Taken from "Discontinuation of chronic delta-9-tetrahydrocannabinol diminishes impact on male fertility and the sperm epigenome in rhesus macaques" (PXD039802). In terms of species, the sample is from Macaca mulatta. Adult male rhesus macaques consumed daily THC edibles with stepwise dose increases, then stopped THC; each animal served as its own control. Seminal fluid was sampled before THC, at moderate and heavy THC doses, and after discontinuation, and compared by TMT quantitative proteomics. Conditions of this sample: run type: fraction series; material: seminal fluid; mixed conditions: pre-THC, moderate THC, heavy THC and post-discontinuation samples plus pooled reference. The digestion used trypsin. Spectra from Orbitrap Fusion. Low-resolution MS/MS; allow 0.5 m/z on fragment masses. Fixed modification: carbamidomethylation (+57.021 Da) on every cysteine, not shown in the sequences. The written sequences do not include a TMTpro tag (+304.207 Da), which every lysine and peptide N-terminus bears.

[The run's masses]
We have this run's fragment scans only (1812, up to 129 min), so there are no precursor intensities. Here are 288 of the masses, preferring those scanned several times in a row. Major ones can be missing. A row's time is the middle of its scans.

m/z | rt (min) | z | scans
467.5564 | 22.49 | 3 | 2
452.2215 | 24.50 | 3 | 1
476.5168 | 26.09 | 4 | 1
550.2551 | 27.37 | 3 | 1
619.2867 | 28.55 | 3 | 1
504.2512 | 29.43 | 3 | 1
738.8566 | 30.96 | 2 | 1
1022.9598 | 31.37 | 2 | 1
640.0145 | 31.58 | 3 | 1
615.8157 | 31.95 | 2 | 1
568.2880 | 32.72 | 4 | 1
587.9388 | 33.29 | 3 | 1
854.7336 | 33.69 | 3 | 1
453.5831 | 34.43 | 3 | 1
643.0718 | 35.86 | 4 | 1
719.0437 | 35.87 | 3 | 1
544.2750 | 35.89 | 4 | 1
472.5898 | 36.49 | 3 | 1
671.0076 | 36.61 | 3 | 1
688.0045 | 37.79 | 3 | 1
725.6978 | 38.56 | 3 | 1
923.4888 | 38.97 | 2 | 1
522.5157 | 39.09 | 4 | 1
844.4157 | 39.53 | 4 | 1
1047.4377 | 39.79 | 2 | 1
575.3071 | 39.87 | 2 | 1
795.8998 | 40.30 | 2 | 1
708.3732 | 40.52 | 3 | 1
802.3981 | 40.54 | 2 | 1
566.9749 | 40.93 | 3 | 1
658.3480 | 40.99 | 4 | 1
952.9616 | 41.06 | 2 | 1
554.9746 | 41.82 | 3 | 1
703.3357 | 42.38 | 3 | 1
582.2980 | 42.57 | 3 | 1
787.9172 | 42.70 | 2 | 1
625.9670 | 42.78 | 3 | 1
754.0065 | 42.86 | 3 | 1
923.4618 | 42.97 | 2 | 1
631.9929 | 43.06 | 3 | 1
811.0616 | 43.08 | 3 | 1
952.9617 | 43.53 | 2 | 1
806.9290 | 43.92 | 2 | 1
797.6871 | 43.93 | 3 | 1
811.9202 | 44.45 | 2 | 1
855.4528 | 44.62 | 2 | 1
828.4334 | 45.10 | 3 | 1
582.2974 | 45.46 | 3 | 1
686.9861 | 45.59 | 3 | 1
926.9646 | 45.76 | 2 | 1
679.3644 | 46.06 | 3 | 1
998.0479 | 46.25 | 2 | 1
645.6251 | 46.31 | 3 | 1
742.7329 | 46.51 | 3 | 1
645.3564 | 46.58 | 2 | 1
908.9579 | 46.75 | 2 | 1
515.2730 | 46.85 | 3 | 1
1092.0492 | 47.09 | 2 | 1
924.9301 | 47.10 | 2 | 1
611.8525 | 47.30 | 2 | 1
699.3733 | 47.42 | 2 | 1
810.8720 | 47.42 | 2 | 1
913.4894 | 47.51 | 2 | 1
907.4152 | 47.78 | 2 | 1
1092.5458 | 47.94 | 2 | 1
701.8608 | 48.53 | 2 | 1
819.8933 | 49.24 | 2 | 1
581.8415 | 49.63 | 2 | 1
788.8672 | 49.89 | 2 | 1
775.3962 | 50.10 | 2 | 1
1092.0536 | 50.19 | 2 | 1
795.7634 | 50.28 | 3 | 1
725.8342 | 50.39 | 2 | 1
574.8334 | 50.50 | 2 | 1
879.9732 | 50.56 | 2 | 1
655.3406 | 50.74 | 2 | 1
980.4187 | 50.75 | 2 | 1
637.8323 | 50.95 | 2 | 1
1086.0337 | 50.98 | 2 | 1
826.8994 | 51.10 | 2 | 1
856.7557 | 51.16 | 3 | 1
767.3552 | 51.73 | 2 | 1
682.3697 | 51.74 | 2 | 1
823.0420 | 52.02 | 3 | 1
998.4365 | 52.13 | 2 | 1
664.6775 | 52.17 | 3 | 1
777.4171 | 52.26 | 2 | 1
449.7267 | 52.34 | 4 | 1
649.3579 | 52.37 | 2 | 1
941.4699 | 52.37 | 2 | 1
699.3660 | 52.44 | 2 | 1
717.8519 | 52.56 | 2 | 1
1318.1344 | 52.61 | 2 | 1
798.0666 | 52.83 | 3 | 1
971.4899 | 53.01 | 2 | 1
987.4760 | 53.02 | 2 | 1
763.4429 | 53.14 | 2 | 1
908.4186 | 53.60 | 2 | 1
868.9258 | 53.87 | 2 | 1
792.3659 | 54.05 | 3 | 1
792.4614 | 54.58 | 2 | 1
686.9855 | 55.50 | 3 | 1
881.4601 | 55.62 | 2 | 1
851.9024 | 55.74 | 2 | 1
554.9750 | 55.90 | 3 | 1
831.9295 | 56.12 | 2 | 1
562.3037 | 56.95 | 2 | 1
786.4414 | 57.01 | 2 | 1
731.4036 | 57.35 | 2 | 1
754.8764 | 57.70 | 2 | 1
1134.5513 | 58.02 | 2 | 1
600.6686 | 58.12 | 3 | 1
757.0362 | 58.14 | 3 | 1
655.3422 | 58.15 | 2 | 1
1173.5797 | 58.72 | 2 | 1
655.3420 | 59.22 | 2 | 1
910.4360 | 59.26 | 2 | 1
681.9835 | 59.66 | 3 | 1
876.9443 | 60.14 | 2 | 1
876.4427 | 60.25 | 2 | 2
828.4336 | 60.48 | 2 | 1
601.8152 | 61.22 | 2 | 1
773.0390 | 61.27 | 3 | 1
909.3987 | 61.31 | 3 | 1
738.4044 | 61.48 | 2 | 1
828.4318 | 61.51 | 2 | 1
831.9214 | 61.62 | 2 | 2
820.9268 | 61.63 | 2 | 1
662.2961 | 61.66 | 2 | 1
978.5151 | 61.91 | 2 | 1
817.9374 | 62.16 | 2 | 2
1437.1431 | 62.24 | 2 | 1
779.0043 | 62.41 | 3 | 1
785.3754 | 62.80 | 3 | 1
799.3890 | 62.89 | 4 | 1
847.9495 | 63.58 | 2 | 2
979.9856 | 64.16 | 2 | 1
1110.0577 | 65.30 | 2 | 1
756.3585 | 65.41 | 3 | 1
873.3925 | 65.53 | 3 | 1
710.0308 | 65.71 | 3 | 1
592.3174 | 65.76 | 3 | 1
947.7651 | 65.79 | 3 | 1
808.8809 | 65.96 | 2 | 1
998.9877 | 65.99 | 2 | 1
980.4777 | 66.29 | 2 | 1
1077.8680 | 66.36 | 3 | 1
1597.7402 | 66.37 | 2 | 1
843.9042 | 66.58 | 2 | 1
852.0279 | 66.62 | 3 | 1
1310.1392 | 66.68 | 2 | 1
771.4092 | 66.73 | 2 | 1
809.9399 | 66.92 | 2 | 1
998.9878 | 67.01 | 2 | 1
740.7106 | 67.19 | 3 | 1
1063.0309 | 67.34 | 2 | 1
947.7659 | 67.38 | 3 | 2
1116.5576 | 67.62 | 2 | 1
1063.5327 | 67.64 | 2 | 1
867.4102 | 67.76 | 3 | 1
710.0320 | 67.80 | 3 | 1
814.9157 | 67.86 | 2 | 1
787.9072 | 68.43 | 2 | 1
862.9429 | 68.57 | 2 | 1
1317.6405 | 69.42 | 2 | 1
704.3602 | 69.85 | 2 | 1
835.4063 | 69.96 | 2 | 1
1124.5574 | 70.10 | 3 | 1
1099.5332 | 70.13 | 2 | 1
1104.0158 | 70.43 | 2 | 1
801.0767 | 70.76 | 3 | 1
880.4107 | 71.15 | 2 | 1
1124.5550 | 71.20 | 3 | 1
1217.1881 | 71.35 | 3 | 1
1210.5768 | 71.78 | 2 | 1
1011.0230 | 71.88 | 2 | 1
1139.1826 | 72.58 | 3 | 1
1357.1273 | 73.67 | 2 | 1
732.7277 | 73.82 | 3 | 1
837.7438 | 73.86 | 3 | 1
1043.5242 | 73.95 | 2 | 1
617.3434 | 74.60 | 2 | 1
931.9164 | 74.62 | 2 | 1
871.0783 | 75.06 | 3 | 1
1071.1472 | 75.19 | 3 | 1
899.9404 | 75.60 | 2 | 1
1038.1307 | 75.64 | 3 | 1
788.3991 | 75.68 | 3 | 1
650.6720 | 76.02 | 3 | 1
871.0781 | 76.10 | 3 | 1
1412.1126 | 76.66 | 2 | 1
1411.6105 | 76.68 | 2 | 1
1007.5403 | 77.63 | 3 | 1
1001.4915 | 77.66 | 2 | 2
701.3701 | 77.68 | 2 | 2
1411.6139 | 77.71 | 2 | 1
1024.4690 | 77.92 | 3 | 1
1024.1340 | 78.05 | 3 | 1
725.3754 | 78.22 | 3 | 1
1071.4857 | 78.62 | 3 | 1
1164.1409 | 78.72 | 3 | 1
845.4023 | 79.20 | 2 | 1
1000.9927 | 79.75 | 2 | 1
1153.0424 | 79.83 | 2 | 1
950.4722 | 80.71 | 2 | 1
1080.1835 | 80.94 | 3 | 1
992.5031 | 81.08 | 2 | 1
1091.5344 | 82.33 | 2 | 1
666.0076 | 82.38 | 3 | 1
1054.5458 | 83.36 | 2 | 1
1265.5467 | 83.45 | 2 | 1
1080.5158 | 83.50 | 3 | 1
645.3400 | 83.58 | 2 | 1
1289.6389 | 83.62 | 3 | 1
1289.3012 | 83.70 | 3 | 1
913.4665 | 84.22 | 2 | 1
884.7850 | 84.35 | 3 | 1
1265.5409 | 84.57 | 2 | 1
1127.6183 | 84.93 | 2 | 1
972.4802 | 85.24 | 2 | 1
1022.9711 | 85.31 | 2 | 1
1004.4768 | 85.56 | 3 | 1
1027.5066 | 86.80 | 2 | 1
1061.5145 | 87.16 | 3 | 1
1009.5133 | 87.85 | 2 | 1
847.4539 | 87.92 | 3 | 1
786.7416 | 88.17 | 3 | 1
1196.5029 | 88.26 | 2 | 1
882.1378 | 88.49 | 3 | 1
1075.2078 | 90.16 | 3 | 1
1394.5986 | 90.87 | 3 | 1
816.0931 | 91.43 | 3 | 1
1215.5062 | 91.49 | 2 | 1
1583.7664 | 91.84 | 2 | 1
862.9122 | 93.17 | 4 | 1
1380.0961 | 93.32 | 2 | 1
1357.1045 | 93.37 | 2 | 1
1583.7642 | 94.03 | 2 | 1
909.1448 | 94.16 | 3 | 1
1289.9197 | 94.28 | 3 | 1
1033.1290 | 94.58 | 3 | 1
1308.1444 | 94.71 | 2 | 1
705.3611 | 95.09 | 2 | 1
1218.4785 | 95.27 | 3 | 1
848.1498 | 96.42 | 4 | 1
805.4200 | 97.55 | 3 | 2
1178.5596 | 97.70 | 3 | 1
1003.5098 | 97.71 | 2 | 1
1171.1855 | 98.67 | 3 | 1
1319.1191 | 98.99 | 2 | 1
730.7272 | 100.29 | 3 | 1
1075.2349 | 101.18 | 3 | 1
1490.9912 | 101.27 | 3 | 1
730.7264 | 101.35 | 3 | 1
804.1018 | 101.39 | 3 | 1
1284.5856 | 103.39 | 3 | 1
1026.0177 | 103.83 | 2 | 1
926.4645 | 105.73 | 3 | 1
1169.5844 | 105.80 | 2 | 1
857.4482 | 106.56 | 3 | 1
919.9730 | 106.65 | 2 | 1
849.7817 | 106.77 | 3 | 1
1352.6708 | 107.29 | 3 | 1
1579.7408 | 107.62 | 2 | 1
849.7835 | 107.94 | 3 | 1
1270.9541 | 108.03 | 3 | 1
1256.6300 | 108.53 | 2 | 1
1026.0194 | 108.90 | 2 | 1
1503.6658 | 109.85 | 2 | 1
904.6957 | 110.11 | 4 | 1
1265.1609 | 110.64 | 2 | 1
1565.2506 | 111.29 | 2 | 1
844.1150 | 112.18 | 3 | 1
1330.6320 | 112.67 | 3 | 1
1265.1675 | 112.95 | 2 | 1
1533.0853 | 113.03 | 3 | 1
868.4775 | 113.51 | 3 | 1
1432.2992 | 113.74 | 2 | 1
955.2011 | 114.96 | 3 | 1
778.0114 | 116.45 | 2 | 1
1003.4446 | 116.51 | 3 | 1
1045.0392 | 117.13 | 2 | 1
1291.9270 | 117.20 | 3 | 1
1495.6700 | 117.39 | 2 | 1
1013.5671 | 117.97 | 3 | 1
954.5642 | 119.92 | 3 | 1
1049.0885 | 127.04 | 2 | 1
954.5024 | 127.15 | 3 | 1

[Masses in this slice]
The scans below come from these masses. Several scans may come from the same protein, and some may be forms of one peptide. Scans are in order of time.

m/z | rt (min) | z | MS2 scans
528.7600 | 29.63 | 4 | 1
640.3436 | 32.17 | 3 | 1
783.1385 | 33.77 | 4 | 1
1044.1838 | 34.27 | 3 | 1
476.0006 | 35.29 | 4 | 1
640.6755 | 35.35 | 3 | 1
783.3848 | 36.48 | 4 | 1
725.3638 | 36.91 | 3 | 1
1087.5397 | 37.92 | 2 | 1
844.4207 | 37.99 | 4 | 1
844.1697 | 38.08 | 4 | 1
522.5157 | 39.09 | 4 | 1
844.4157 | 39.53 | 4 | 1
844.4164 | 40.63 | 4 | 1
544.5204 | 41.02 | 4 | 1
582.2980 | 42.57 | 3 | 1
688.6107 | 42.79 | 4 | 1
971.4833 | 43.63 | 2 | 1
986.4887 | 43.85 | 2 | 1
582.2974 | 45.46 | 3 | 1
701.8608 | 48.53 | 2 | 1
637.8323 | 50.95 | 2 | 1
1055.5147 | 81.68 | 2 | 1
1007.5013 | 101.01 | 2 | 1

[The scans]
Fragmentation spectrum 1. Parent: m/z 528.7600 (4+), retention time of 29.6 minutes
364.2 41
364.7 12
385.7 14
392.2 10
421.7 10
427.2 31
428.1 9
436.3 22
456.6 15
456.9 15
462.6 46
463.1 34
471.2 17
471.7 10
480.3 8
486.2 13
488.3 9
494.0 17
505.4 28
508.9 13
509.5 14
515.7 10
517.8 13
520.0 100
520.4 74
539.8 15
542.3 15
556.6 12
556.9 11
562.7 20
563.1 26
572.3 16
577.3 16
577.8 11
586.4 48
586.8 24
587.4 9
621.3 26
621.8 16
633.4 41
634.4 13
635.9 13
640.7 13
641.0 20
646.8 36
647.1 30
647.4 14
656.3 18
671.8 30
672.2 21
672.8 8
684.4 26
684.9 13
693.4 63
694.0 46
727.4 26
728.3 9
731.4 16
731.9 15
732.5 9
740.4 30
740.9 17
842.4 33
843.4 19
Peak labels: 693.4 (b9²⁺), 586.4 (b7²⁺), 364.2 (y6²⁺ or a1), 633.4 (b3), 646.8 (b14³⁺), 842.4 (y7), 427.2 (y3), 671.8 (y11²⁺), 740.4 (y12²⁺), 505.4 (b2), 727.4 (y6), 621.3 (y10²⁺), 436.3 (b5²⁺), 656.3 (y5), 471.2 (y8²⁺), 542.3 (y4), 539.8 (y9²⁺), 635.9 (b8²⁺), 634.4 (b3 13C), 421.7 (y7²⁺), 392.2 (b1), 728.3 (y6 13C), 428.1 (y3 13C)
Suggested sequence: SIQHTYHVDANDHDR (99%)
Source protein: Semenogelin-2 (SEMG2, Q95196)

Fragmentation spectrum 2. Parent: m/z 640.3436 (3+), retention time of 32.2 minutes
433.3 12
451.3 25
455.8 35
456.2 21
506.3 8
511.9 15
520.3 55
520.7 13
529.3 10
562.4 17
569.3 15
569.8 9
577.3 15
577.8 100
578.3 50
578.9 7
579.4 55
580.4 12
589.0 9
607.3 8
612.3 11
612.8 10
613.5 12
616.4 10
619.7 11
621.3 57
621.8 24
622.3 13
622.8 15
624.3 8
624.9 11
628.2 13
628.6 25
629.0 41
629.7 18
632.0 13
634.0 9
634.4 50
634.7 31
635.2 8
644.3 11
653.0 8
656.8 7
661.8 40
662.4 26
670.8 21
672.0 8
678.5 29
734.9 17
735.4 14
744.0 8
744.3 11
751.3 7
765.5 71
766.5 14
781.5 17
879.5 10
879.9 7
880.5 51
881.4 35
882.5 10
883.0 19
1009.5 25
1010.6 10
Peak labels: 577.8 (b7²⁺), 765.5 (y4), 621.3 (b8²⁺), 520.3 (b6²⁺), 579.4 (y2), 880.5 (y5), 634.4 (parent-H2O³⁺), 661.8 (b9-H2O²⁺), 881.4 (y5 13C), 455.8 (b5²⁺), 678.5 (y3), 451.3 (y1), 1009.5 (y6), 670.8 (b9²⁺), 781.5 (b4), 562.4 (y2-NH3), 734.9 (b10²⁺ or y10-H2O²⁺), 766.5 (y4 13C), 433.3 (b1), 580.4 (y2 13C), 644.3 (b3), 744.3 (y10²⁺), 1010.6 (y6 13C), 616.4 (a3), 569.8 (y7²⁺)
Suggested sequence: QPNHEEN(+0.98)SVQK (95%)
Source protein: Semenogelin-2 (SEMG2, Q95196)

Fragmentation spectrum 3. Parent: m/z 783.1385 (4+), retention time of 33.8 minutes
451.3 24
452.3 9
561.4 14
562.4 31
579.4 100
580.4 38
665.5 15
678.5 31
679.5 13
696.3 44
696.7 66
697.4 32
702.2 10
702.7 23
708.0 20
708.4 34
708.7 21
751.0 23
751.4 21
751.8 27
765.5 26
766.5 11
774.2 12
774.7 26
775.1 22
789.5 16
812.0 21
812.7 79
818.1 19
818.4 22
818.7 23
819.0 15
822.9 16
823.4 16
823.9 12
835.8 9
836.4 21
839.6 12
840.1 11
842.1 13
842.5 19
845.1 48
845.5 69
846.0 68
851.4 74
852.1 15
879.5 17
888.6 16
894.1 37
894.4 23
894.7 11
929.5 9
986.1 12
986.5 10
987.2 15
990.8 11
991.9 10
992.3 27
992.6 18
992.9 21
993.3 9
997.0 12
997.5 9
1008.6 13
Against scan 2, this peptide measures about 1210.52 Da heavier. Shared peaks include scan 2's y1, y2, y3 and y4.
Peak labels: 579.4 (y2), 851.4 (b20³⁺), 580.4 (y2 13C), 894.1 (b21³⁺), 708.4 (b16³⁺), 678.5 (y3), 765.5 (y4), 451.3 (y1), 879.5 (y5), 822.9 (b12²⁺), 561.4 (y2-H2O), 1008.6 (y6), 679.5 (y3 13C), 997.0 (b15²⁺), 766.5 (y4 13C), 452.3 (y1 13C)
Suggested sequence: GSYQSSSTEERQPNHEENSVQK (90%)
Source protein: Semenogelin-2 (SEMG2, Q95196)

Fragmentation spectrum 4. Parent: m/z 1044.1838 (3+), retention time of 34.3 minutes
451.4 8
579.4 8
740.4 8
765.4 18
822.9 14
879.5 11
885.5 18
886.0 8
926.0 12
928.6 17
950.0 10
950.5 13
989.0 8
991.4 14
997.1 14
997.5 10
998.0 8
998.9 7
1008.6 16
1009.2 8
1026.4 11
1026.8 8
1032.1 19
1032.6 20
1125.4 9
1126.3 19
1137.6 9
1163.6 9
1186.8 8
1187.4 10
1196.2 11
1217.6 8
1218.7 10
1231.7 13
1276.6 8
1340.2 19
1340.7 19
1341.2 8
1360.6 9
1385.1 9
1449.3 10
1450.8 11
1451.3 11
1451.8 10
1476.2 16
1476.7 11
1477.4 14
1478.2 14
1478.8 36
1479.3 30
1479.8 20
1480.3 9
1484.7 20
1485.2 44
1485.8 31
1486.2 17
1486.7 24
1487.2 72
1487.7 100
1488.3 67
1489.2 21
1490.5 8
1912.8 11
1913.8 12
Peak labels: 1485.8 (y10), 1340.2 (b21²⁺), 1126.3 (b17²⁺), 765.4 (y4), 885.5 (y12²⁺), 928.6 (b14²⁺), 1008.6 (y6), 822.9 (b12²⁺), 997.1 (b15²⁺), 1231.7 (b9), 879.5 (y5), 950.0 (y13²⁺), 1360.6 (b10), 1385.1 (y21²⁺), 1137.6 (y7), 451.4 (y1), 579.4 (y2), 1186.8 (y18-H2O²⁺), 1276.6 (b20²⁺), 740.4 (b4), 1217.6 (b19-H2O²⁺)
Suggested sequence: GSYQSSSTEERQPNHEENSVQK isolated at M+1 (90%) / GSYQSSSTEERQPN(+0.98)HEENSVQK (5%)
Source protein: Semenogelin-2 (SEMG2, Q95196)

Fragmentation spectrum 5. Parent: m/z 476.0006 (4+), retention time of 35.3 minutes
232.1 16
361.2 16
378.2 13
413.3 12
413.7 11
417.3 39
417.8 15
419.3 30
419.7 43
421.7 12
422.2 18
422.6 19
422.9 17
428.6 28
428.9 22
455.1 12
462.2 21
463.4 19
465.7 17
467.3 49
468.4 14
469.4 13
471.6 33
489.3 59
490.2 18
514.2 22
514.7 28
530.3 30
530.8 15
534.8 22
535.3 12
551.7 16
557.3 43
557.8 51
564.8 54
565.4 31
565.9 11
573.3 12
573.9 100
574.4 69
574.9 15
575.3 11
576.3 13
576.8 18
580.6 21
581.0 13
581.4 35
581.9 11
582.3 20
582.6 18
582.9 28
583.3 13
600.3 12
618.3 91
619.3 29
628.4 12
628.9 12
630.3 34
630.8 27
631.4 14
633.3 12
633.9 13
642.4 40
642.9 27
Peak labels: 573.9 (b7²⁺), 618.3 (y5), 489.3 (y4), 642.4 (b8²⁺), 417.3 (b4²⁺), 530.3 (b6²⁺), 619.3 (y5 13C), 534.8 (y9²⁺), 490.2 (y4 13C), 232.1 (y2), 361.2 (y3), 378.2 (y6²⁺), 421.7 (y7²⁺)
Suggested sequence: REQDLLSHEQEGR (99%)
Source protein: Semenogelin-2 (SEMG2, Q95196)

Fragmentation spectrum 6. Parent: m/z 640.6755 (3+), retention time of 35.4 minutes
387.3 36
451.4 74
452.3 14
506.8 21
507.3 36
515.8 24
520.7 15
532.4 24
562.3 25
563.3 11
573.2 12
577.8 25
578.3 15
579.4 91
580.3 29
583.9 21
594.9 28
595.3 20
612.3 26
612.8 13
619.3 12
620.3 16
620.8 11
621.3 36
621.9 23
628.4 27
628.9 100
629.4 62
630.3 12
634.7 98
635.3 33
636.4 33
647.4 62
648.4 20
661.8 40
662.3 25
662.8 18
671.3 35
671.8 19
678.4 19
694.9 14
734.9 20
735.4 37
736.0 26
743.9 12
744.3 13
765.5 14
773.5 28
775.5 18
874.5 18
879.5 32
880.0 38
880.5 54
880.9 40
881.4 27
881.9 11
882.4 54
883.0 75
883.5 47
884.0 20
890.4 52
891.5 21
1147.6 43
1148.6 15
Peak labels: 634.7 (parent-H2O³⁺), 579.4 (y2), 451.4 (y1), 647.4 (b3), 890.4 (b5), 1147.6 (b7), 735.4 (b10²⁺), 387.3 (y4²⁺), 671.3 (b9²⁺), 636.4 (y3), 580.3 (y2 13C), 773.5 (y4), 662.3 (b9-H2O²⁺), 562.3 (y2-NH3), 515.8 (y6²⁺), 532.4 (b2), 891.5 (b5 13C), 648.4 (b3 13C), 775.5 (b4), 1148.6 (b7 13C), 694.9 (y9²⁺), 452.3 (y1 13C), 573.2 (y7²⁺), 619.3 (a3 or y3-NH3), 563.3 (y2-NH3 13C)
Suggested sequence: NLN(+0.98)QDQEHGQK (90%)
Source protein: Semenogelin-2 (SEMG2, Q95196)

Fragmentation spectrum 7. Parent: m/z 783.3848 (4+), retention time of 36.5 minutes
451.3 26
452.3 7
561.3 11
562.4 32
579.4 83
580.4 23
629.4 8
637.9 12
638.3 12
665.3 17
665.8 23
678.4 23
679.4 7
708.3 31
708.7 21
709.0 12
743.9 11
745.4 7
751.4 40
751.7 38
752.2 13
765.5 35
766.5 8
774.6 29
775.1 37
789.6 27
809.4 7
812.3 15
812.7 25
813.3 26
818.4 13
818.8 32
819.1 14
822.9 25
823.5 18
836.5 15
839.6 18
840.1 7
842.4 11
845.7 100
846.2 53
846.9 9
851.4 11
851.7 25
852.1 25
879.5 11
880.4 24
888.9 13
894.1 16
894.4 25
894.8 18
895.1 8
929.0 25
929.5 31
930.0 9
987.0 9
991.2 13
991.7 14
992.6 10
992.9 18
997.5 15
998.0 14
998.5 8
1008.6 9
Against scan 3, this peptide measures about 0.99 Da heavier. The peaks in common include scan 3's b12²⁺, y1, y2, y3, y4, y5 and y6.
Peak labels: 579.4 (y2), 751.4 (b17³⁺), 765.5 (y4), 818.8 (b19³⁺), 451.3 (y1), 822.9 (b12²⁺), 929.0 (b14²⁺), 678.4 (y3), 580.4 (y2 13C), 997.5 (b15²⁺), 879.5 (y5), 561.3 (y2-H2O), 1008.6 (y6), 766.5 (y4 13C), 679.4 (y3 13C), 452.3 (y1 13C), 809.4 (b5-H2O)
Suggested sequence: GSYQSSSTEERQPN(+0.98)HEENSVQK (85%) / GSYQSSSTEERQ(+0.98)PNHEENSVQK (5%)
Source protein: Semenogelin-2 (SEMG2, Q95196)

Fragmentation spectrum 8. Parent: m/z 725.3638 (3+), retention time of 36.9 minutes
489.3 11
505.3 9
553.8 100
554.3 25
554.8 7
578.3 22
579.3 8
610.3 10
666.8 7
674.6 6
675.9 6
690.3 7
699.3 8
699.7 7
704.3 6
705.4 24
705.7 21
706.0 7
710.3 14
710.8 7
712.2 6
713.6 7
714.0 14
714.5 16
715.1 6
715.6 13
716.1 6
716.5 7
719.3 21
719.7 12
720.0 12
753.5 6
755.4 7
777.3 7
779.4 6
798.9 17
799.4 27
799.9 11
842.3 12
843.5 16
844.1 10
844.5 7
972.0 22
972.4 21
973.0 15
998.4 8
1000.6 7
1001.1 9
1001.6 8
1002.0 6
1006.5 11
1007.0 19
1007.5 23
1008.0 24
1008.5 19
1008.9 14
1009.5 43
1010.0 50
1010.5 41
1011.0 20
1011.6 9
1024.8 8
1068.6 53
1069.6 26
Relative to scan 5, the neutral mass is about 273.10 Da heavier. The peaks in common include scan 5's y4. Shifted by that mass, divided by the ion's charge: that scan's b4²⁺ to 553.8 (b7²⁺ here), b6²⁺ to 666.8 (b9²⁺ here), b7²⁺ to 710.3 (b10²⁺ here).
Peak labels: 553.8 (b7²⁺), 1068.6 (y9), 1069.6 (y9 13C), 972.0 (b14²⁺), 578.3 (b3), 798.9 (y13²⁺), 843.5 (b12²⁺), 710.3 (b10²⁺), 842.3 (y7), 719.7 (parent-H2O³⁺), 489.3 (y4), 610.3 (b8²⁺), 579.3 (b3 13C), 666.8 (b9²⁺), 1000.6 (b15²⁺), 755.4 (y6)
Suggested sequence: SADREQDLLSHEQEGR (99%)
Source protein: Semenogelin-2 (SEMG2, Q95196)

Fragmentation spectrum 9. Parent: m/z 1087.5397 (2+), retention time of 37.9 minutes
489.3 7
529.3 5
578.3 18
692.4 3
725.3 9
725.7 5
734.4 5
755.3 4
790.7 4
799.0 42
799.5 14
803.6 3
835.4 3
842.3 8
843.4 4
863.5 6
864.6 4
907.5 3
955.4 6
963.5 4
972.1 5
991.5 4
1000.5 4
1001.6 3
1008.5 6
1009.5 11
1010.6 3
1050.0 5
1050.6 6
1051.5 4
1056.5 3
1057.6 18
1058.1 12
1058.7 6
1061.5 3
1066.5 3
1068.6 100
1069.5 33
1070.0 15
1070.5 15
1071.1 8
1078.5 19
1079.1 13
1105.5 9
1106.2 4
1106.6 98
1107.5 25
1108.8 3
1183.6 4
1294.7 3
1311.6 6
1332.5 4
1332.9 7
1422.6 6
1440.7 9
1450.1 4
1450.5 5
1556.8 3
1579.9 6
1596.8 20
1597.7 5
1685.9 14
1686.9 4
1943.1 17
The same neutral mass as scan 8, in a different charge state. Recurring here: that scan's b3, b15²⁺, y4, y6, y7, y9 and y13²⁺.
Peak labels: 1068.6 (y9), 1106.6 (b7), 799.0 (y13²⁺), 1069.5 (y9 13C), 1107.5 (b7 13C), 1596.8 (y13), 578.3 (b3), 1943.1 (b14), 1685.9 (b12), 1440.7 (y12), 842.3 (y7), 489.3 (y4), 1332.9 (b9), 1422.6 (y12-H2O), 1050.6 (y9-H2O), 955.4 (y8), 863.5 (b5), 1579.9 (y13-NH3), 1311.6 (y11), 1597.7 (y13 13C), 734.4 (b4), 991.5 (b6), 843.4 (y7 13C), 755.3 (y6), 1000.5 (b15²⁺), 1686.9 (b12 13C), 1183.6 (y10), 864.6 (b5 13C), 835.4 (a5), 1294.7 (y11-NH3), 1556.8 (b11), 907.5 (b13²⁺)
Suggested sequence: SADREQDLLSHEQEGR (99%)
Source protein: Semenogelin-2 (SEMG2, Q95196)

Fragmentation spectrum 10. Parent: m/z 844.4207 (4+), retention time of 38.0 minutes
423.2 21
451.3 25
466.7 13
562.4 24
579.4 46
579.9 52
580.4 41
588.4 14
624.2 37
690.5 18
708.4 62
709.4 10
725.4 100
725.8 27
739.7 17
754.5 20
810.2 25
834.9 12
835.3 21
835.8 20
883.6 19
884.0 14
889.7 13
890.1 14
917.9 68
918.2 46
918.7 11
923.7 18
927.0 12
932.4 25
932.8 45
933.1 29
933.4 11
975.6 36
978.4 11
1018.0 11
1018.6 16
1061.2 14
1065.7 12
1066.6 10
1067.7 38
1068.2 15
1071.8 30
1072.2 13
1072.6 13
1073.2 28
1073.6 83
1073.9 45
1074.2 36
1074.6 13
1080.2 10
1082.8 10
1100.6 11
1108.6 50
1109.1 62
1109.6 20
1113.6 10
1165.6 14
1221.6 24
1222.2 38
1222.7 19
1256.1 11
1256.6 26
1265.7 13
Peak labels: 725.4 (y16³⁺ or b4-NH3), 1109.1 (b18²⁺), 708.4 (y3), 579.9 (y7²⁺), 579.4 (y2), 932.8 (b23³⁺), 1222.2 (b20²⁺), 975.6 (b24³⁺), 1256.6 (y8-NH3 or b21-H2O²⁺), 932.4 (y5), 451.3 (y1), 562.4 (y2-NH3), 423.2 (y4²⁺), 1165.6 (b19²⁺), 466.7 (y5²⁺), 1265.7 (b21²⁺), 978.4 (b16-H2O²⁺ or y24³⁺), 709.4 (y3 13C)
Suggested sequence: HGENAN(+0.98)GESGQSTNREQDLLSHEQK (40%) / HGENANGESGQSTNREQDLLSHEQK isolated at M+1 (20%) / HGENANGESGQSTN(+0.98)REQDLLSHEQK (10%) / HGEN(+0.98)ANGESGQSTNREQDLLSHEQK (5%) / anything else (25%)
Source protein: Semenogelin II (A0A5F8AN13), if the peptide is right

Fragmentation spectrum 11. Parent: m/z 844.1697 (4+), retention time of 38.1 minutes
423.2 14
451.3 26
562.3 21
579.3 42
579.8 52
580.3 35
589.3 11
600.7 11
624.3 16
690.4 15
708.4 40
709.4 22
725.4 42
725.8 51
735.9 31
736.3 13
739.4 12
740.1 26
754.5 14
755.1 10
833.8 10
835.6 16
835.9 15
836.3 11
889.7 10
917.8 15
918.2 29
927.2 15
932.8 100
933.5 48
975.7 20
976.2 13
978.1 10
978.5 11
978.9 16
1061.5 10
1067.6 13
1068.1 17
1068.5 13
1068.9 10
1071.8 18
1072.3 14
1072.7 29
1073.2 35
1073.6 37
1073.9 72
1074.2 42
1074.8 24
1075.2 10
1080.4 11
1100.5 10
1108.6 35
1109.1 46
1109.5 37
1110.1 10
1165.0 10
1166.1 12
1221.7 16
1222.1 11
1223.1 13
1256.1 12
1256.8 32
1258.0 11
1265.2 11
Peak labels: 932.8 (b23³⁺ or y5), 725.8 (y16³⁺), 579.3 (y2), 708.4 (y3), 1108.6 (b18²⁺), 451.3 (y1), 709.4 (y3 13C), 562.3 (y2-NH3), 1221.7 (b20²⁺), 690.4 (y3-H2O), 1265.2 (b21²⁺), 889.7 (b22³⁺), 1165.0 (b19²⁺)
Suggested sequence: HGENANGESGQSTNREQDLLSHEQK (99%)
Source protein: Semenogelin II (A0A5F8AN13)

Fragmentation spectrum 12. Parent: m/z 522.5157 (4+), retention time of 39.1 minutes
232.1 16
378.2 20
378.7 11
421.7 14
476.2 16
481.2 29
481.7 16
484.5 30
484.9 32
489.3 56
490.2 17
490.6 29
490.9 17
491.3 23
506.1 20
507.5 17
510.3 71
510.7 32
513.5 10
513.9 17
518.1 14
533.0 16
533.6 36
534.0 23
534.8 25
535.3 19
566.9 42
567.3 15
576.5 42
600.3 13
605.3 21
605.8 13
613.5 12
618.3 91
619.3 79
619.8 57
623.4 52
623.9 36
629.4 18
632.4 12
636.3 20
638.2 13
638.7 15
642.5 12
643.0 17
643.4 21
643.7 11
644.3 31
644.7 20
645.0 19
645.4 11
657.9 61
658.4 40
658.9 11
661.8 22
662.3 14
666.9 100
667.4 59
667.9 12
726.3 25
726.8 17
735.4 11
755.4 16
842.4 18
Relative to scan 9, the neutral mass is about 87.03 Da lighter. The peaks in common include scan 9's y4, y6 and y7. Shifted by that mass: that scan's b3 to 491.3 (b2 here).
Peak labels: 666.9 (b9²⁺), 618.3 (y5), 510.3 (b6²⁺), 489.3 (y4), 623.4 (b8²⁺), 566.9 (b7²⁺), 576.5 (b12³⁺), 491.3 (b2), 842.4 (y7), 629.4 (b3-H2O), 490.2 (y4 13C), 755.4 (y6), 232.1 (y2), 421.7 (y7²⁺), 600.3 (y5-H2O), 735.4 (b10²⁺)
Suggested sequence: ADREQDLLSHEQEGR (99%)
Source protein: Semenogelin-2 (SEMG2, Q95196)

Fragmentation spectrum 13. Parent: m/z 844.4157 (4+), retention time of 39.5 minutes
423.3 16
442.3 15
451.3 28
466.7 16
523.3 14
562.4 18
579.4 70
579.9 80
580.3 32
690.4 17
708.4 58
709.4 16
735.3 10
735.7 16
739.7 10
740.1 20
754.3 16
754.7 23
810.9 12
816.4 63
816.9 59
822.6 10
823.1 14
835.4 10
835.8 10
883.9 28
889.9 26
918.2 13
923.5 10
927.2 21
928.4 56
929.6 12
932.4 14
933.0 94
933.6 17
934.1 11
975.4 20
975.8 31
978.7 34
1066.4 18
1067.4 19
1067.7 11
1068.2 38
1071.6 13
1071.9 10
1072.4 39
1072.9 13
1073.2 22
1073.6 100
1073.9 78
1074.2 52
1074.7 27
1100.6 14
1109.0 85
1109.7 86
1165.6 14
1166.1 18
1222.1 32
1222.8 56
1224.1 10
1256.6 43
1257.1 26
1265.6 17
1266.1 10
Relative to scan 11, the neutral mass is about 0.98 Da heavier. The peaks in common include scan 11's b18²⁺, b20²⁺, b21²⁺, y1, y2 and y3.
Peak labels: 933.0 (b23³⁺), 1109.0 (b18²⁺), 579.9 (y7²⁺), 579.4 (y2), 816.4 (y19³⁺), 708.4 (y3), 928.4 (b6), 978.7 (y24³⁺ or b16-H2O²⁺), 1222.1 (b20²⁺), 975.8 (b24³⁺), 451.3 (y1), 754.7 (y17³⁺), 562.4 (y2-NH3), 690.4 (y3-H2O), 1265.6 (b21²⁺), 709.4 (y3 13C), 466.7 (y5²⁺), 423.3 (y4²⁺), 442.3 (b1), 932.4 (y5), 523.3 (y6²⁺), 1165.6 (b19²⁺), 929.6 (b6 13C), 1224.1 (y19²⁺)
Suggested sequence: HGENAN(+0.98)GESGQSTNREQDLLSHEQK (70%) / HGEN(+0.98)ANGESGQSTNREQDLLSHEQK (10%) / anything else (20%)
Source protein: Semenogelin II (A0A5F8AN13), if the peptide is right

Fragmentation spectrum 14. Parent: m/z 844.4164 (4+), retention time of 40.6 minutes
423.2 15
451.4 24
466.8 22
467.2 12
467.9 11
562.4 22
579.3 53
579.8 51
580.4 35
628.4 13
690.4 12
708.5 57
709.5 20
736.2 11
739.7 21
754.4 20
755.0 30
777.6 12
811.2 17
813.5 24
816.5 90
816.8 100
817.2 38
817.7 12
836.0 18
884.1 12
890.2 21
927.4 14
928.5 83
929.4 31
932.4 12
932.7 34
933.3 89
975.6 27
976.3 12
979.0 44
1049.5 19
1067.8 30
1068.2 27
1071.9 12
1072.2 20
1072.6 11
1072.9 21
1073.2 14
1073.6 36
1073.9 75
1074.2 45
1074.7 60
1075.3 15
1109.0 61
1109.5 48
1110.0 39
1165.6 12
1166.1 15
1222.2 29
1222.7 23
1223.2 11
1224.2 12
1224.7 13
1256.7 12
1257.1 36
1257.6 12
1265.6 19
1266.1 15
Relative to scan 11, this peptide measures about 0.99 Da heavier. The peaks in common include scan 11's b18²⁺, b20²⁺, b21²⁺, y1, y2 and y3.
Peak labels: 816.8 (y19³⁺), 928.5 (b6), 1109.0 (b18²⁺), 708.5 (y3), 579.3 (y2), 929.4 (b6 13C), 1222.2 (b20²⁺), 451.4 (y1), 813.5 (b5), 466.8 (y5²⁺), 562.4 (y2-NH3), 709.5 (y3 13C), 1265.6 (b21²⁺), 836.0 (b14-H2O²⁺), 423.2 (y4²⁺), 628.4 (b3), 1165.6 (b19²⁺), 690.4 (y3-H2O), 777.6 (b19³⁺), 932.4 (y5), 1256.7 (b21-H2O²⁺ or y8-NH3), 1224.2 (y19²⁺)
Suggested sequence: HGENAN(+0.98)GESGQSTNREQDLLSHEQK (65%) / HGENANGESGQSTN(+0.98)REQDLLSHEQK (10%) / HGENANGESGQSTNREQ(+0.98)DLLSHEQK (5%) / HGENANGESGQ(+0.98)STNREQDLLSHEQK (5%)
Source protein: Semenogelin II (A0A5F8AN13)

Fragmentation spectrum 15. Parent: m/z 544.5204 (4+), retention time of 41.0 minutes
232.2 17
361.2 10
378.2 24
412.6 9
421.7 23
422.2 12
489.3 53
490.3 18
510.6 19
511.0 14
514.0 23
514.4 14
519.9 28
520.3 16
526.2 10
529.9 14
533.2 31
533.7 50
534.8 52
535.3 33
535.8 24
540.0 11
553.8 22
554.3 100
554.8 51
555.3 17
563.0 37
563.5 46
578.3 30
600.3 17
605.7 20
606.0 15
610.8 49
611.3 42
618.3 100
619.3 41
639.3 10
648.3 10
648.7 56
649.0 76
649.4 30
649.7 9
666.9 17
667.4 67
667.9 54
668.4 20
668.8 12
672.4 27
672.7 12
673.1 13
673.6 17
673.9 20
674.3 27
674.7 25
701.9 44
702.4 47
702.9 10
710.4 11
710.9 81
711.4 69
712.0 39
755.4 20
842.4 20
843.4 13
Against scan 8, the neutral mass is about 0.98 Da heavier. Shared peaks include that scan's b3, b7²⁺, y4, y6 and y7.
Peak labels: 618.3 (y5), 554.3 (b7²⁺), 710.9 (b10²⁺), 649.0 (b14³⁺), 667.4 (b9²⁺), 489.3 (y4), 534.8 (y9²⁺), 610.8 (b8²⁺), 619.3 (y5 13C), 578.3 (b3), 842.4 (y7), 755.4 (y6), 490.3 (y4 13C), 232.2 (y2), 843.4 (y7 13C), 361.2 (y3)
Suggested sequence: SADREQ(+0.98)DLLSHEQEGR (85%) / SADR(+0.98)EQDLLSHEQEGR (5%)
Source protein: Semenogelin-2 (SEMG2, Q95196)

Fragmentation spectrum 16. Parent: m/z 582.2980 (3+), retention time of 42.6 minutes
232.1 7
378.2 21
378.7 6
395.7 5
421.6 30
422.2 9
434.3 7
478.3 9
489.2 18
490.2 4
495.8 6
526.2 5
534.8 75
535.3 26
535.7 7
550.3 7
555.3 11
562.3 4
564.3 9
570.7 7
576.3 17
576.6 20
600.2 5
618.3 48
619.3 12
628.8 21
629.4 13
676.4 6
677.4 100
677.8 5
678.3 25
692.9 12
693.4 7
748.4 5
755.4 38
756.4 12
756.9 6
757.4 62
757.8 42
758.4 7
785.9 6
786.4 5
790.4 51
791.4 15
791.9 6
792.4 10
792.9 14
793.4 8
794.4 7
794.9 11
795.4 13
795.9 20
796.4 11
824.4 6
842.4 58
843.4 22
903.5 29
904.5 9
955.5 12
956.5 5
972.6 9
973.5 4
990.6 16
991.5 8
Compared with scan 5, the neutral mass is about 156.10 Da lighter. Recurring here: scan 5's y2, y4, y5, y6²⁺, y7²⁺ and y9²⁺. Moved by the same mass, divided by the ion's charge: scan 5's b7²⁺ to 495.8 (b6²⁺ here), b8²⁺ to 564.3 (b7²⁺ here).
Peak labels: 677.4 (b3), 534.8 (y9²⁺), 757.4 (b10²⁺), 842.4 (y7), 790.4 (b4), 618.3 (y5), 755.4 (y6), 421.6 (y7²⁺), 903.5 (b5), 843.4 (y7 13C), 378.2 (y6²⁺), 628.8 (b8²⁺), 576.6 (parent-H2O³⁺), 489.2 (y4), 990.6 (b6), 791.4 (b4 13C), 619.3 (y5 13C), 955.5 (y8), 756.4 (y6 13C), 692.9 (b9²⁺), 555.3 (b7-H2O²⁺), 904.5 (b5 13C), 972.6 (b6-H2O), 478.3 (y8²⁺), 564.3 (b7²⁺), 991.5 (b6 13C), 232.1 (y2), 434.3 (b1), 785.9 (b11²⁺), 495.8 (b6²⁺), 824.4 (y7-H2O), 956.5 (y8 13C), 600.2 (y5-H2O), 748.4 (b10-H2O²⁺), 490.2 (y4 13C), 562.3 (b2)
Suggested sequence: EQDLLSHEQEGR (99%)
Source protein: Semenogelin-2 (SEMG2, Q95196)

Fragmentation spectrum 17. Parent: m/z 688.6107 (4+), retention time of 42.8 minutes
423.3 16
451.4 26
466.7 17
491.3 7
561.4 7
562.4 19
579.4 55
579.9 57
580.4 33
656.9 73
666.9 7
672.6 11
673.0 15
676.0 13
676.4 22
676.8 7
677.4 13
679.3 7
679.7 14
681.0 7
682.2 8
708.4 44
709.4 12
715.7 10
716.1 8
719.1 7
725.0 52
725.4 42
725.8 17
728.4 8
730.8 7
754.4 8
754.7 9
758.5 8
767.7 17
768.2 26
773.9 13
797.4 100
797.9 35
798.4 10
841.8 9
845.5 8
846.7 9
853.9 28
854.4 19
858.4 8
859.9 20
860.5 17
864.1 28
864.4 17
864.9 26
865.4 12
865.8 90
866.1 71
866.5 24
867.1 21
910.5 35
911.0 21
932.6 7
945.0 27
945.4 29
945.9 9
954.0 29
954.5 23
Against scan 11, the neutral mass is about 622.24 Da lighter. The peaks in common include scan 11's y1, y2 and y3. Shifted by that mass, divided by the ion's charge: scan 11's b18²⁺ to 797.4 (b12²⁺ here), b19²⁺ to 853.9 (b13²⁺ here), b20²⁺ to 910.5 (b14²⁺ here), b21²⁺ to 954.0 (b15²⁺ here).
Peak labels: 797.4 (b12²⁺), 579.9 (y7²⁺), 579.4 (y2), 708.4 (y3), 725.4 (b17³⁺ or y16³⁺), 910.5 (b14²⁺), 954.0 (b15²⁺), 853.9 (b13²⁺), 451.4 (y1), 562.4 (y2-NH3), 676.0 (b10²⁺), 709.4 (y3 13C), 845.5 (y4), 491.3 (b2), 561.4 (y2-H2O), 932.6 (y5), 666.9 (b10-H2O²⁺), 730.8 (b11-H2O²⁺)
Suggested sequence: GESGQSTNREQDLLSHEQK (99%)
Source protein: Semenogelin II (A0A5F8AN13)

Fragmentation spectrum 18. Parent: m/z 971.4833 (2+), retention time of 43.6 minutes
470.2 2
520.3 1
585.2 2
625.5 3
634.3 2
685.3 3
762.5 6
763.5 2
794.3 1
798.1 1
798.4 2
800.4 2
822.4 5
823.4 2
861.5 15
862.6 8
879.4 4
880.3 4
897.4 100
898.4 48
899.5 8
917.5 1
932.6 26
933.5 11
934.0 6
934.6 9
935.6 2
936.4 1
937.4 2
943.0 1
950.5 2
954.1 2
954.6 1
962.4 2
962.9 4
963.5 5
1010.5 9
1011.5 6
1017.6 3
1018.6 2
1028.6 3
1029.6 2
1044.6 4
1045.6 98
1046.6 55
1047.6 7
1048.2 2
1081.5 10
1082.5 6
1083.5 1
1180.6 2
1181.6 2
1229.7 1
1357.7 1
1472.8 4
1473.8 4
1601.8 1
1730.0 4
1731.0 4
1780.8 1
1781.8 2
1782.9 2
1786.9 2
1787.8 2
Peak labels: 897.4 (y8), 1045.6 (b7), 1046.6 (b7 13C), 898.4 (y8 13C), 932.6 (b6), 861.5 (b5), 933.5 (b6 13C), 1081.5 (y10), 1010.5 (y9), 862.6 (b5 13C), 762.5 (b4), 1082.5 (y10 13C), 1011.5 (y9 13C), 934.0 (b14²⁺), 880.3 (y8-NH3), 1731.0 (b13 13C), 879.4 (y8-H2O), 1473.8 (b11 13C), 1730.0 (b13), 1472.8 (b11), 1028.6 (b7-NH3), 1029.6 (b7-NH3 13C), 634.3 (b3), 800.4 (y7), 1180.6 (y11), 763.5 (b4 13C), 1181.6 (y11 13C), 1229.7 (b9), 520.3 (b2)
Suggested sequence: SQNQVAIPSQDQEHG (99%)
Source protein: Semenogelin-2 (SEMG2, Q95196)

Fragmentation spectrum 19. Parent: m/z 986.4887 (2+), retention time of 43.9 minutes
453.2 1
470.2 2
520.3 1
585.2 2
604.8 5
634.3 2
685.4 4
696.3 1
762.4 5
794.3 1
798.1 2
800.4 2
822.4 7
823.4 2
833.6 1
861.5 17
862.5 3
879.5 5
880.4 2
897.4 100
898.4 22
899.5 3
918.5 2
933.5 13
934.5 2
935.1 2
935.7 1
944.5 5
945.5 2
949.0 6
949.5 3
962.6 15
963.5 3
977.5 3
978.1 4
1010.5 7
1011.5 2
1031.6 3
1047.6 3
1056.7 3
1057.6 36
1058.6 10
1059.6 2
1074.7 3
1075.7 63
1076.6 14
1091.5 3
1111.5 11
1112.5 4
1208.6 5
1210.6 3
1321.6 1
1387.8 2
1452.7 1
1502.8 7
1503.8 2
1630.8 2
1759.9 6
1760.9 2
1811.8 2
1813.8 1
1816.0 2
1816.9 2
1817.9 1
Peak labels: 897.4 (y8), 1075.7 (b7), 1057.6 (b7-H2O), 898.4 (y8 13C), 861.5 (b5), 962.6 (b6), 1076.6 (b7 13C), 1111.5 (y10), 1010.5 (y9), 1502.8 (b11), 1759.9 (b13), 949.0 (b14²⁺), 762.4 (b4), 879.5 (y8-H2O), 944.5 (b6-H2O), 1112.5 (y10 13C), 1210.6 (y11), 1047.6 (a7), 862.5 (b5 13C), 963.5 (b6 13C), 977.5 (parent-H2O²⁺), 800.4 (y7), 585.2 (y5), 1503.8 (b11 13C), 1630.8 (b12), 470.2 (y4), 1760.9 (b13 13C), 1011.5 (y9 13C), 634.3 (b3), 1387.8 (b10), 520.3 (b2)
Suggested sequence: SQNQVTIPSQDQEHG (99%)
Source protein: Semenogelin-2 (SEMG2, Q95196)

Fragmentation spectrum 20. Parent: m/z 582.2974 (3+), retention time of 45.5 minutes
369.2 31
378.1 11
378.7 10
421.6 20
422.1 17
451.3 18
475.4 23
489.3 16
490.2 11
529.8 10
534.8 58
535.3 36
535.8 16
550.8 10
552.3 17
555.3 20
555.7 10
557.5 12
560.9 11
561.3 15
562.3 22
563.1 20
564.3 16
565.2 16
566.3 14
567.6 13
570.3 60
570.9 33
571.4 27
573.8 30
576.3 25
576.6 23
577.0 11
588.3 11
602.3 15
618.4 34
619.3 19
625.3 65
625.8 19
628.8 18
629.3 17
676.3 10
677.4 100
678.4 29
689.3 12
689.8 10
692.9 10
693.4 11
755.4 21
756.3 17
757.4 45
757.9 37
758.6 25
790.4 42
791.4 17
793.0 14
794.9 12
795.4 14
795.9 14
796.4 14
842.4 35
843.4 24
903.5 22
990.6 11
The same precursor as scan 16, but 3 min later. Recurring here: that scan's b10²⁺, y4, y5, y6, y6²⁺, y7, y7²⁺ and y9²⁺.
Peak labels: 677.4 (b3), 534.8 (y9²⁺), 757.4 (b10²⁺), 790.4 (b4), 842.4 (y7), 618.4 (y5), 678.4 (b3 13C), 576.6 (parent-H2O³⁺), 562.3 (b2), 903.5 (b5), 755.4 (y6), 421.6 (y7²⁺), 628.8 (b8²⁺), 791.4 (b4 13C), 489.3 (y4), 378.1 (y6²⁺), 990.6 (b6), 692.9 (b9²⁺)
Suggested sequence: EQDLLSHEQEGR (99%)
Source protein: Semenogelin-2 (SEMG2, Q95196)

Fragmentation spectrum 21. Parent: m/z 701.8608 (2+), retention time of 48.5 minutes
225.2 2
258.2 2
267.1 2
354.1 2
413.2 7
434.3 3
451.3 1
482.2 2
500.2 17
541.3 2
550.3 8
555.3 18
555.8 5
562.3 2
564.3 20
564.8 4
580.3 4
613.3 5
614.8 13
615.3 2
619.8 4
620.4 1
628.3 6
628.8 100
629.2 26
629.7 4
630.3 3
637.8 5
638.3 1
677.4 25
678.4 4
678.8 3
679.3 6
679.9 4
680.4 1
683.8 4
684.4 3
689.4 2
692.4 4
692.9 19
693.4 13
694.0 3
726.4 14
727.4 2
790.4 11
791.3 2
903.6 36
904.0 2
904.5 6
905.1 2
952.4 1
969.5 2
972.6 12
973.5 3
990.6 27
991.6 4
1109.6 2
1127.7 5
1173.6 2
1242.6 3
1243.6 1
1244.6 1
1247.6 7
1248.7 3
Compared with scan 20, the neutral mass is about 342.16 Da lighter. Shared peaks include that scan's b2, b3, b4, b5, b6 and b8²⁺. Moved by the same mass: that scan's y6 to 413.2 (y3 here), y7 to 500.2 (y4 here).
Peak labels: 628.8 (b8²⁺), 903.6 (b5), 990.6 (b6), 677.4 (b3), 564.3 (b7²⁺), 692.9 (parent-H2O²⁺), 555.3 (b7-H2O²⁺), 500.2 (y4), 726.4 (y6), 972.6 (b6-H2O), 790.4 (b4), 413.2 (y3), 1127.7 (b7), 613.3 (y5), 991.6 (b6 13C), 678.4 (b3 13C), 434.3 (b1), 562.3 (b2), 969.5 (y8), 791.3 (b4 13C), 1109.6 (b7-H2O), 727.4 (y6 13C)
Suggested sequence: EQDLLSHEQ (99%)
Source protein: Semenogelin II (A0A5F8AN13)

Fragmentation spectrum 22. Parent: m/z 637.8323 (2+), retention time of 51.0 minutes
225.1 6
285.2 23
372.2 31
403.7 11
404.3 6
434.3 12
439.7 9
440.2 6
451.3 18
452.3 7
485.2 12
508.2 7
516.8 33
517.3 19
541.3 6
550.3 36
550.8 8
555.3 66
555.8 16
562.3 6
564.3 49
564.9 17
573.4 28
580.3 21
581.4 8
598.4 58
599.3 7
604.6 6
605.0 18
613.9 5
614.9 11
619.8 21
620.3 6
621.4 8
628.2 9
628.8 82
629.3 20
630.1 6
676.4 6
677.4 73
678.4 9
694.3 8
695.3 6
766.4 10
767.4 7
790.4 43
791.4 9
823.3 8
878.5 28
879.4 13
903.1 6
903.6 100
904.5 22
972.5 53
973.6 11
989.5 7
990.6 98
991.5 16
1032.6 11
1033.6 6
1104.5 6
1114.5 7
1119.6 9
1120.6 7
Relative to scan 21, this peptide measures about 128.06 Da lighter. Shared peaks include that scan's b1, b2, b3, b4, b5, b6 and b7²⁺. Moved by the same mass: that scan's y3 to 285.2 (y2 here), y4 to 372.2 (y3 here), y5 to 485.2 (y4 here), y6 to 598.4 (y5 here).
Peak labels: 903.6 (b5), 990.6 (b6), 628.8 (parent-H2O²⁺), 677.4 (b3), 598.4 (y5), 972.5 (b6-H2O), 564.3 (b7²⁺), 790.4 (b4), 372.2 (y3), 285.2 (y2), 904.5 (b5 13C), 580.3 (y5-H2O), 991.5 (b6 13C), 485.2 (y4), 434.3 (b1), 791.4 (b4 13C), 678.4 (b3 13C), 581.4 (y5-H2O 13C), 599.3 (y5 13C), 562.3 (b2)
Suggested sequence: EQDLLSHE (99%)
Source protein: Semenogelin II (A0A5F8AN13)

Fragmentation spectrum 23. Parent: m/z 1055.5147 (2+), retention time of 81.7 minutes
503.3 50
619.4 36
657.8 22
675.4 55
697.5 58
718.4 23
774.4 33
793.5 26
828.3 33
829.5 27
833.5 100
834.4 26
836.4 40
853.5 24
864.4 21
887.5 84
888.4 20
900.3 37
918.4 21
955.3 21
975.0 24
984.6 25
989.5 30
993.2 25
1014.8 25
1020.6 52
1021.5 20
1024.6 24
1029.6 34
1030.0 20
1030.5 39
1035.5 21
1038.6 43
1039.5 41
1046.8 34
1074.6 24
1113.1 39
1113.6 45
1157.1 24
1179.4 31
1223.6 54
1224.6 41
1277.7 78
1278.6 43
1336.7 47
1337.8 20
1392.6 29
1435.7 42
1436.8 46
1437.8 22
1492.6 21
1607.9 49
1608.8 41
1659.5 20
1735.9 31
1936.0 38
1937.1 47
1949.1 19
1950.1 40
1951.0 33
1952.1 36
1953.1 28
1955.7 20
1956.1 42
Peak labels: 833.5 (b5), 887.5 (y8), 1277.7 (y11), 675.4 (y6), 1223.6 (b8), 503.3 (y4), 1607.9 (b12), 1937.1 (b15 13C), 1336.7 (b9), 1436.8 (b10 13C), 1278.6 (y11 13C), 1435.7 (b10), 1608.8 (b12 13C), 1224.6 (b8 13C), 1936.0 (b15), 619.4 (b3), 1046.8 (parent-H2O²⁺), 774.4 (y7), 1392.6 (y12), 834.4 (b5 13C), 718.4 (b4), 888.4 (y8 13C), 1337.8 (b9 13C)
Suggested sequence: ANEVDCMVLVGDVNDR (99%)
Source protein: ribose-phosphate diphosphokinase (PRPS1L1, A0A5F8A181)

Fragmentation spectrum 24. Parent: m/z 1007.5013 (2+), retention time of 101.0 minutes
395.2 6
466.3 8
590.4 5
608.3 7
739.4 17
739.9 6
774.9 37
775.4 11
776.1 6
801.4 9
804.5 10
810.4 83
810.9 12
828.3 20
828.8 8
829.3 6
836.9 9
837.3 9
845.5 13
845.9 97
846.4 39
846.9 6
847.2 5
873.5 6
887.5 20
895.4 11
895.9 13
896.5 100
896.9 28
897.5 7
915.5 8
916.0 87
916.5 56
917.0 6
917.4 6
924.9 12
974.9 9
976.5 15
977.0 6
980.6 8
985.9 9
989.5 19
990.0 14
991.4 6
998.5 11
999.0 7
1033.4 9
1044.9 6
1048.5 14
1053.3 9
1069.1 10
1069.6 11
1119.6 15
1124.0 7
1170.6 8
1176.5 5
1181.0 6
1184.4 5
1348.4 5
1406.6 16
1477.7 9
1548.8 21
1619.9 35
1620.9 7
Peak labels: 1619.9 (b14), 1548.8 (b13), 1406.6 (b11 or y15-H2O), 1119.6 (b8), 1048.5 (b7), 998.5 (parent-H2O²⁺), 895.4 (y10), 804.5 (b5), 1477.7 (b12), 466.3 (y5), 608.3 (y7), 395.2 (y4), 590.4 (b3), 1176.5 (b9)
Suggested sequence: ATLDVDEAGTEAAAATGF (90%)
Source protein: Serpin family A member 4 (SERPINA4, A0A5F7ZU91)

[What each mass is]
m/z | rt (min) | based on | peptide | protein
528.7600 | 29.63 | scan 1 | SIQHTYHVDANDHDR | SEMG2
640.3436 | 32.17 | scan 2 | QPNHEEN(+0.98)SVQK | SEMG2
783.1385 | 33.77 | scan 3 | GSYQSSSTEERQPNHEENSVQK | SEMG2
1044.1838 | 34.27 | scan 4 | GSYQSSSTEERQPNHEENSVQK isolated at M+1 | SEMG2
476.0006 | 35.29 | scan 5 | REQDLLSHEQEGR | SEMG2
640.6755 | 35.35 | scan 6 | NLN(+0.98)QDQEHGQK | SEMG2
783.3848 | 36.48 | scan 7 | GSYQSSSTEERQPN(+0.98)HEENSVQK (site uncertain) | SEMG2
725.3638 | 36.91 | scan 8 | SADREQDLLSHEQEGR | SEMG2
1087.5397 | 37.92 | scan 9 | SADREQDLLSHEQEGR | SEMG2
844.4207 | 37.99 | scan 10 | HGENAN(+0.98)GESGQSTNREQDLLSHEQK (only a guess) | Semenogelin II (A0A5F8AN13), if the peptide is right
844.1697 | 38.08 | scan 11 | HGENANGESGQSTNREQDLLSHEQK | Semenogelin II (A0A5F8AN13)
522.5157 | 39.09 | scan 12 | ADREQDLLSHEQEGR | SEMG2
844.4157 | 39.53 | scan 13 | HGENAN(+0.98)GESGQSTNREQDLLSHEQK (uncertain) | Semenogelin II (A0A5F8AN13), if the peptide is right
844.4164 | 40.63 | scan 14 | HGENAN(+0.98)GESGQSTNREQDLLSHEQK (site uncertain) | Semenogelin II (A0A5F8AN13)
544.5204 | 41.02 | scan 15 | SADREQ(+0.98)DLLSHEQEGR (site uncertain) | SEMG2
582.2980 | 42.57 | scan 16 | EQDLLSHEQEGR | SEMG2
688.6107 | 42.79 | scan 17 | GESGQSTNREQDLLSHEQK | Semenogelin II (A0A5F8AN13)
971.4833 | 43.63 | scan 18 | SQNQVAIPSQDQEHG | SEMG2
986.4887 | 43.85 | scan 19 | SQNQVTIPSQDQEHG | SEMG2
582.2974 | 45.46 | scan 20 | EQDLLSHEQEGR | SEMG2
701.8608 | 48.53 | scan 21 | EQDLLSHEQ | Semenogelin II (A0A5F8AN13)
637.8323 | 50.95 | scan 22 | EQDLLSHE | Semenogelin II (A0A5F8AN13)
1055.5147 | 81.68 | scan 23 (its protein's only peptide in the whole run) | ANEVDCMVLVGDVNDR | PRPS1L1 (rests on one peptide)
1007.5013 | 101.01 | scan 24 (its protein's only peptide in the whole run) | ATLDVDEAGTEAAAATGF | SERPINA4 (rests on one peptide)

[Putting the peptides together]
- Scans 1, 2, 3, 4, 5, 6, 7, 8, 9, 12, 15, 16, 18, 19 and 20: 10 peptides of Semenogelin-2 (SEMG2, Q95196). These scans cover residues 64-78, 276-286, 290-311, 330-344, 510-524 and 654-669 of its 706 residues.
- Scans 11, 14, 17, 21 and 22: 4 peptides of Semenogelin II (A0A5F8AN13). These scans cover residues 693-717 of its 756 residues. Scans 10 and 13 may belong here too.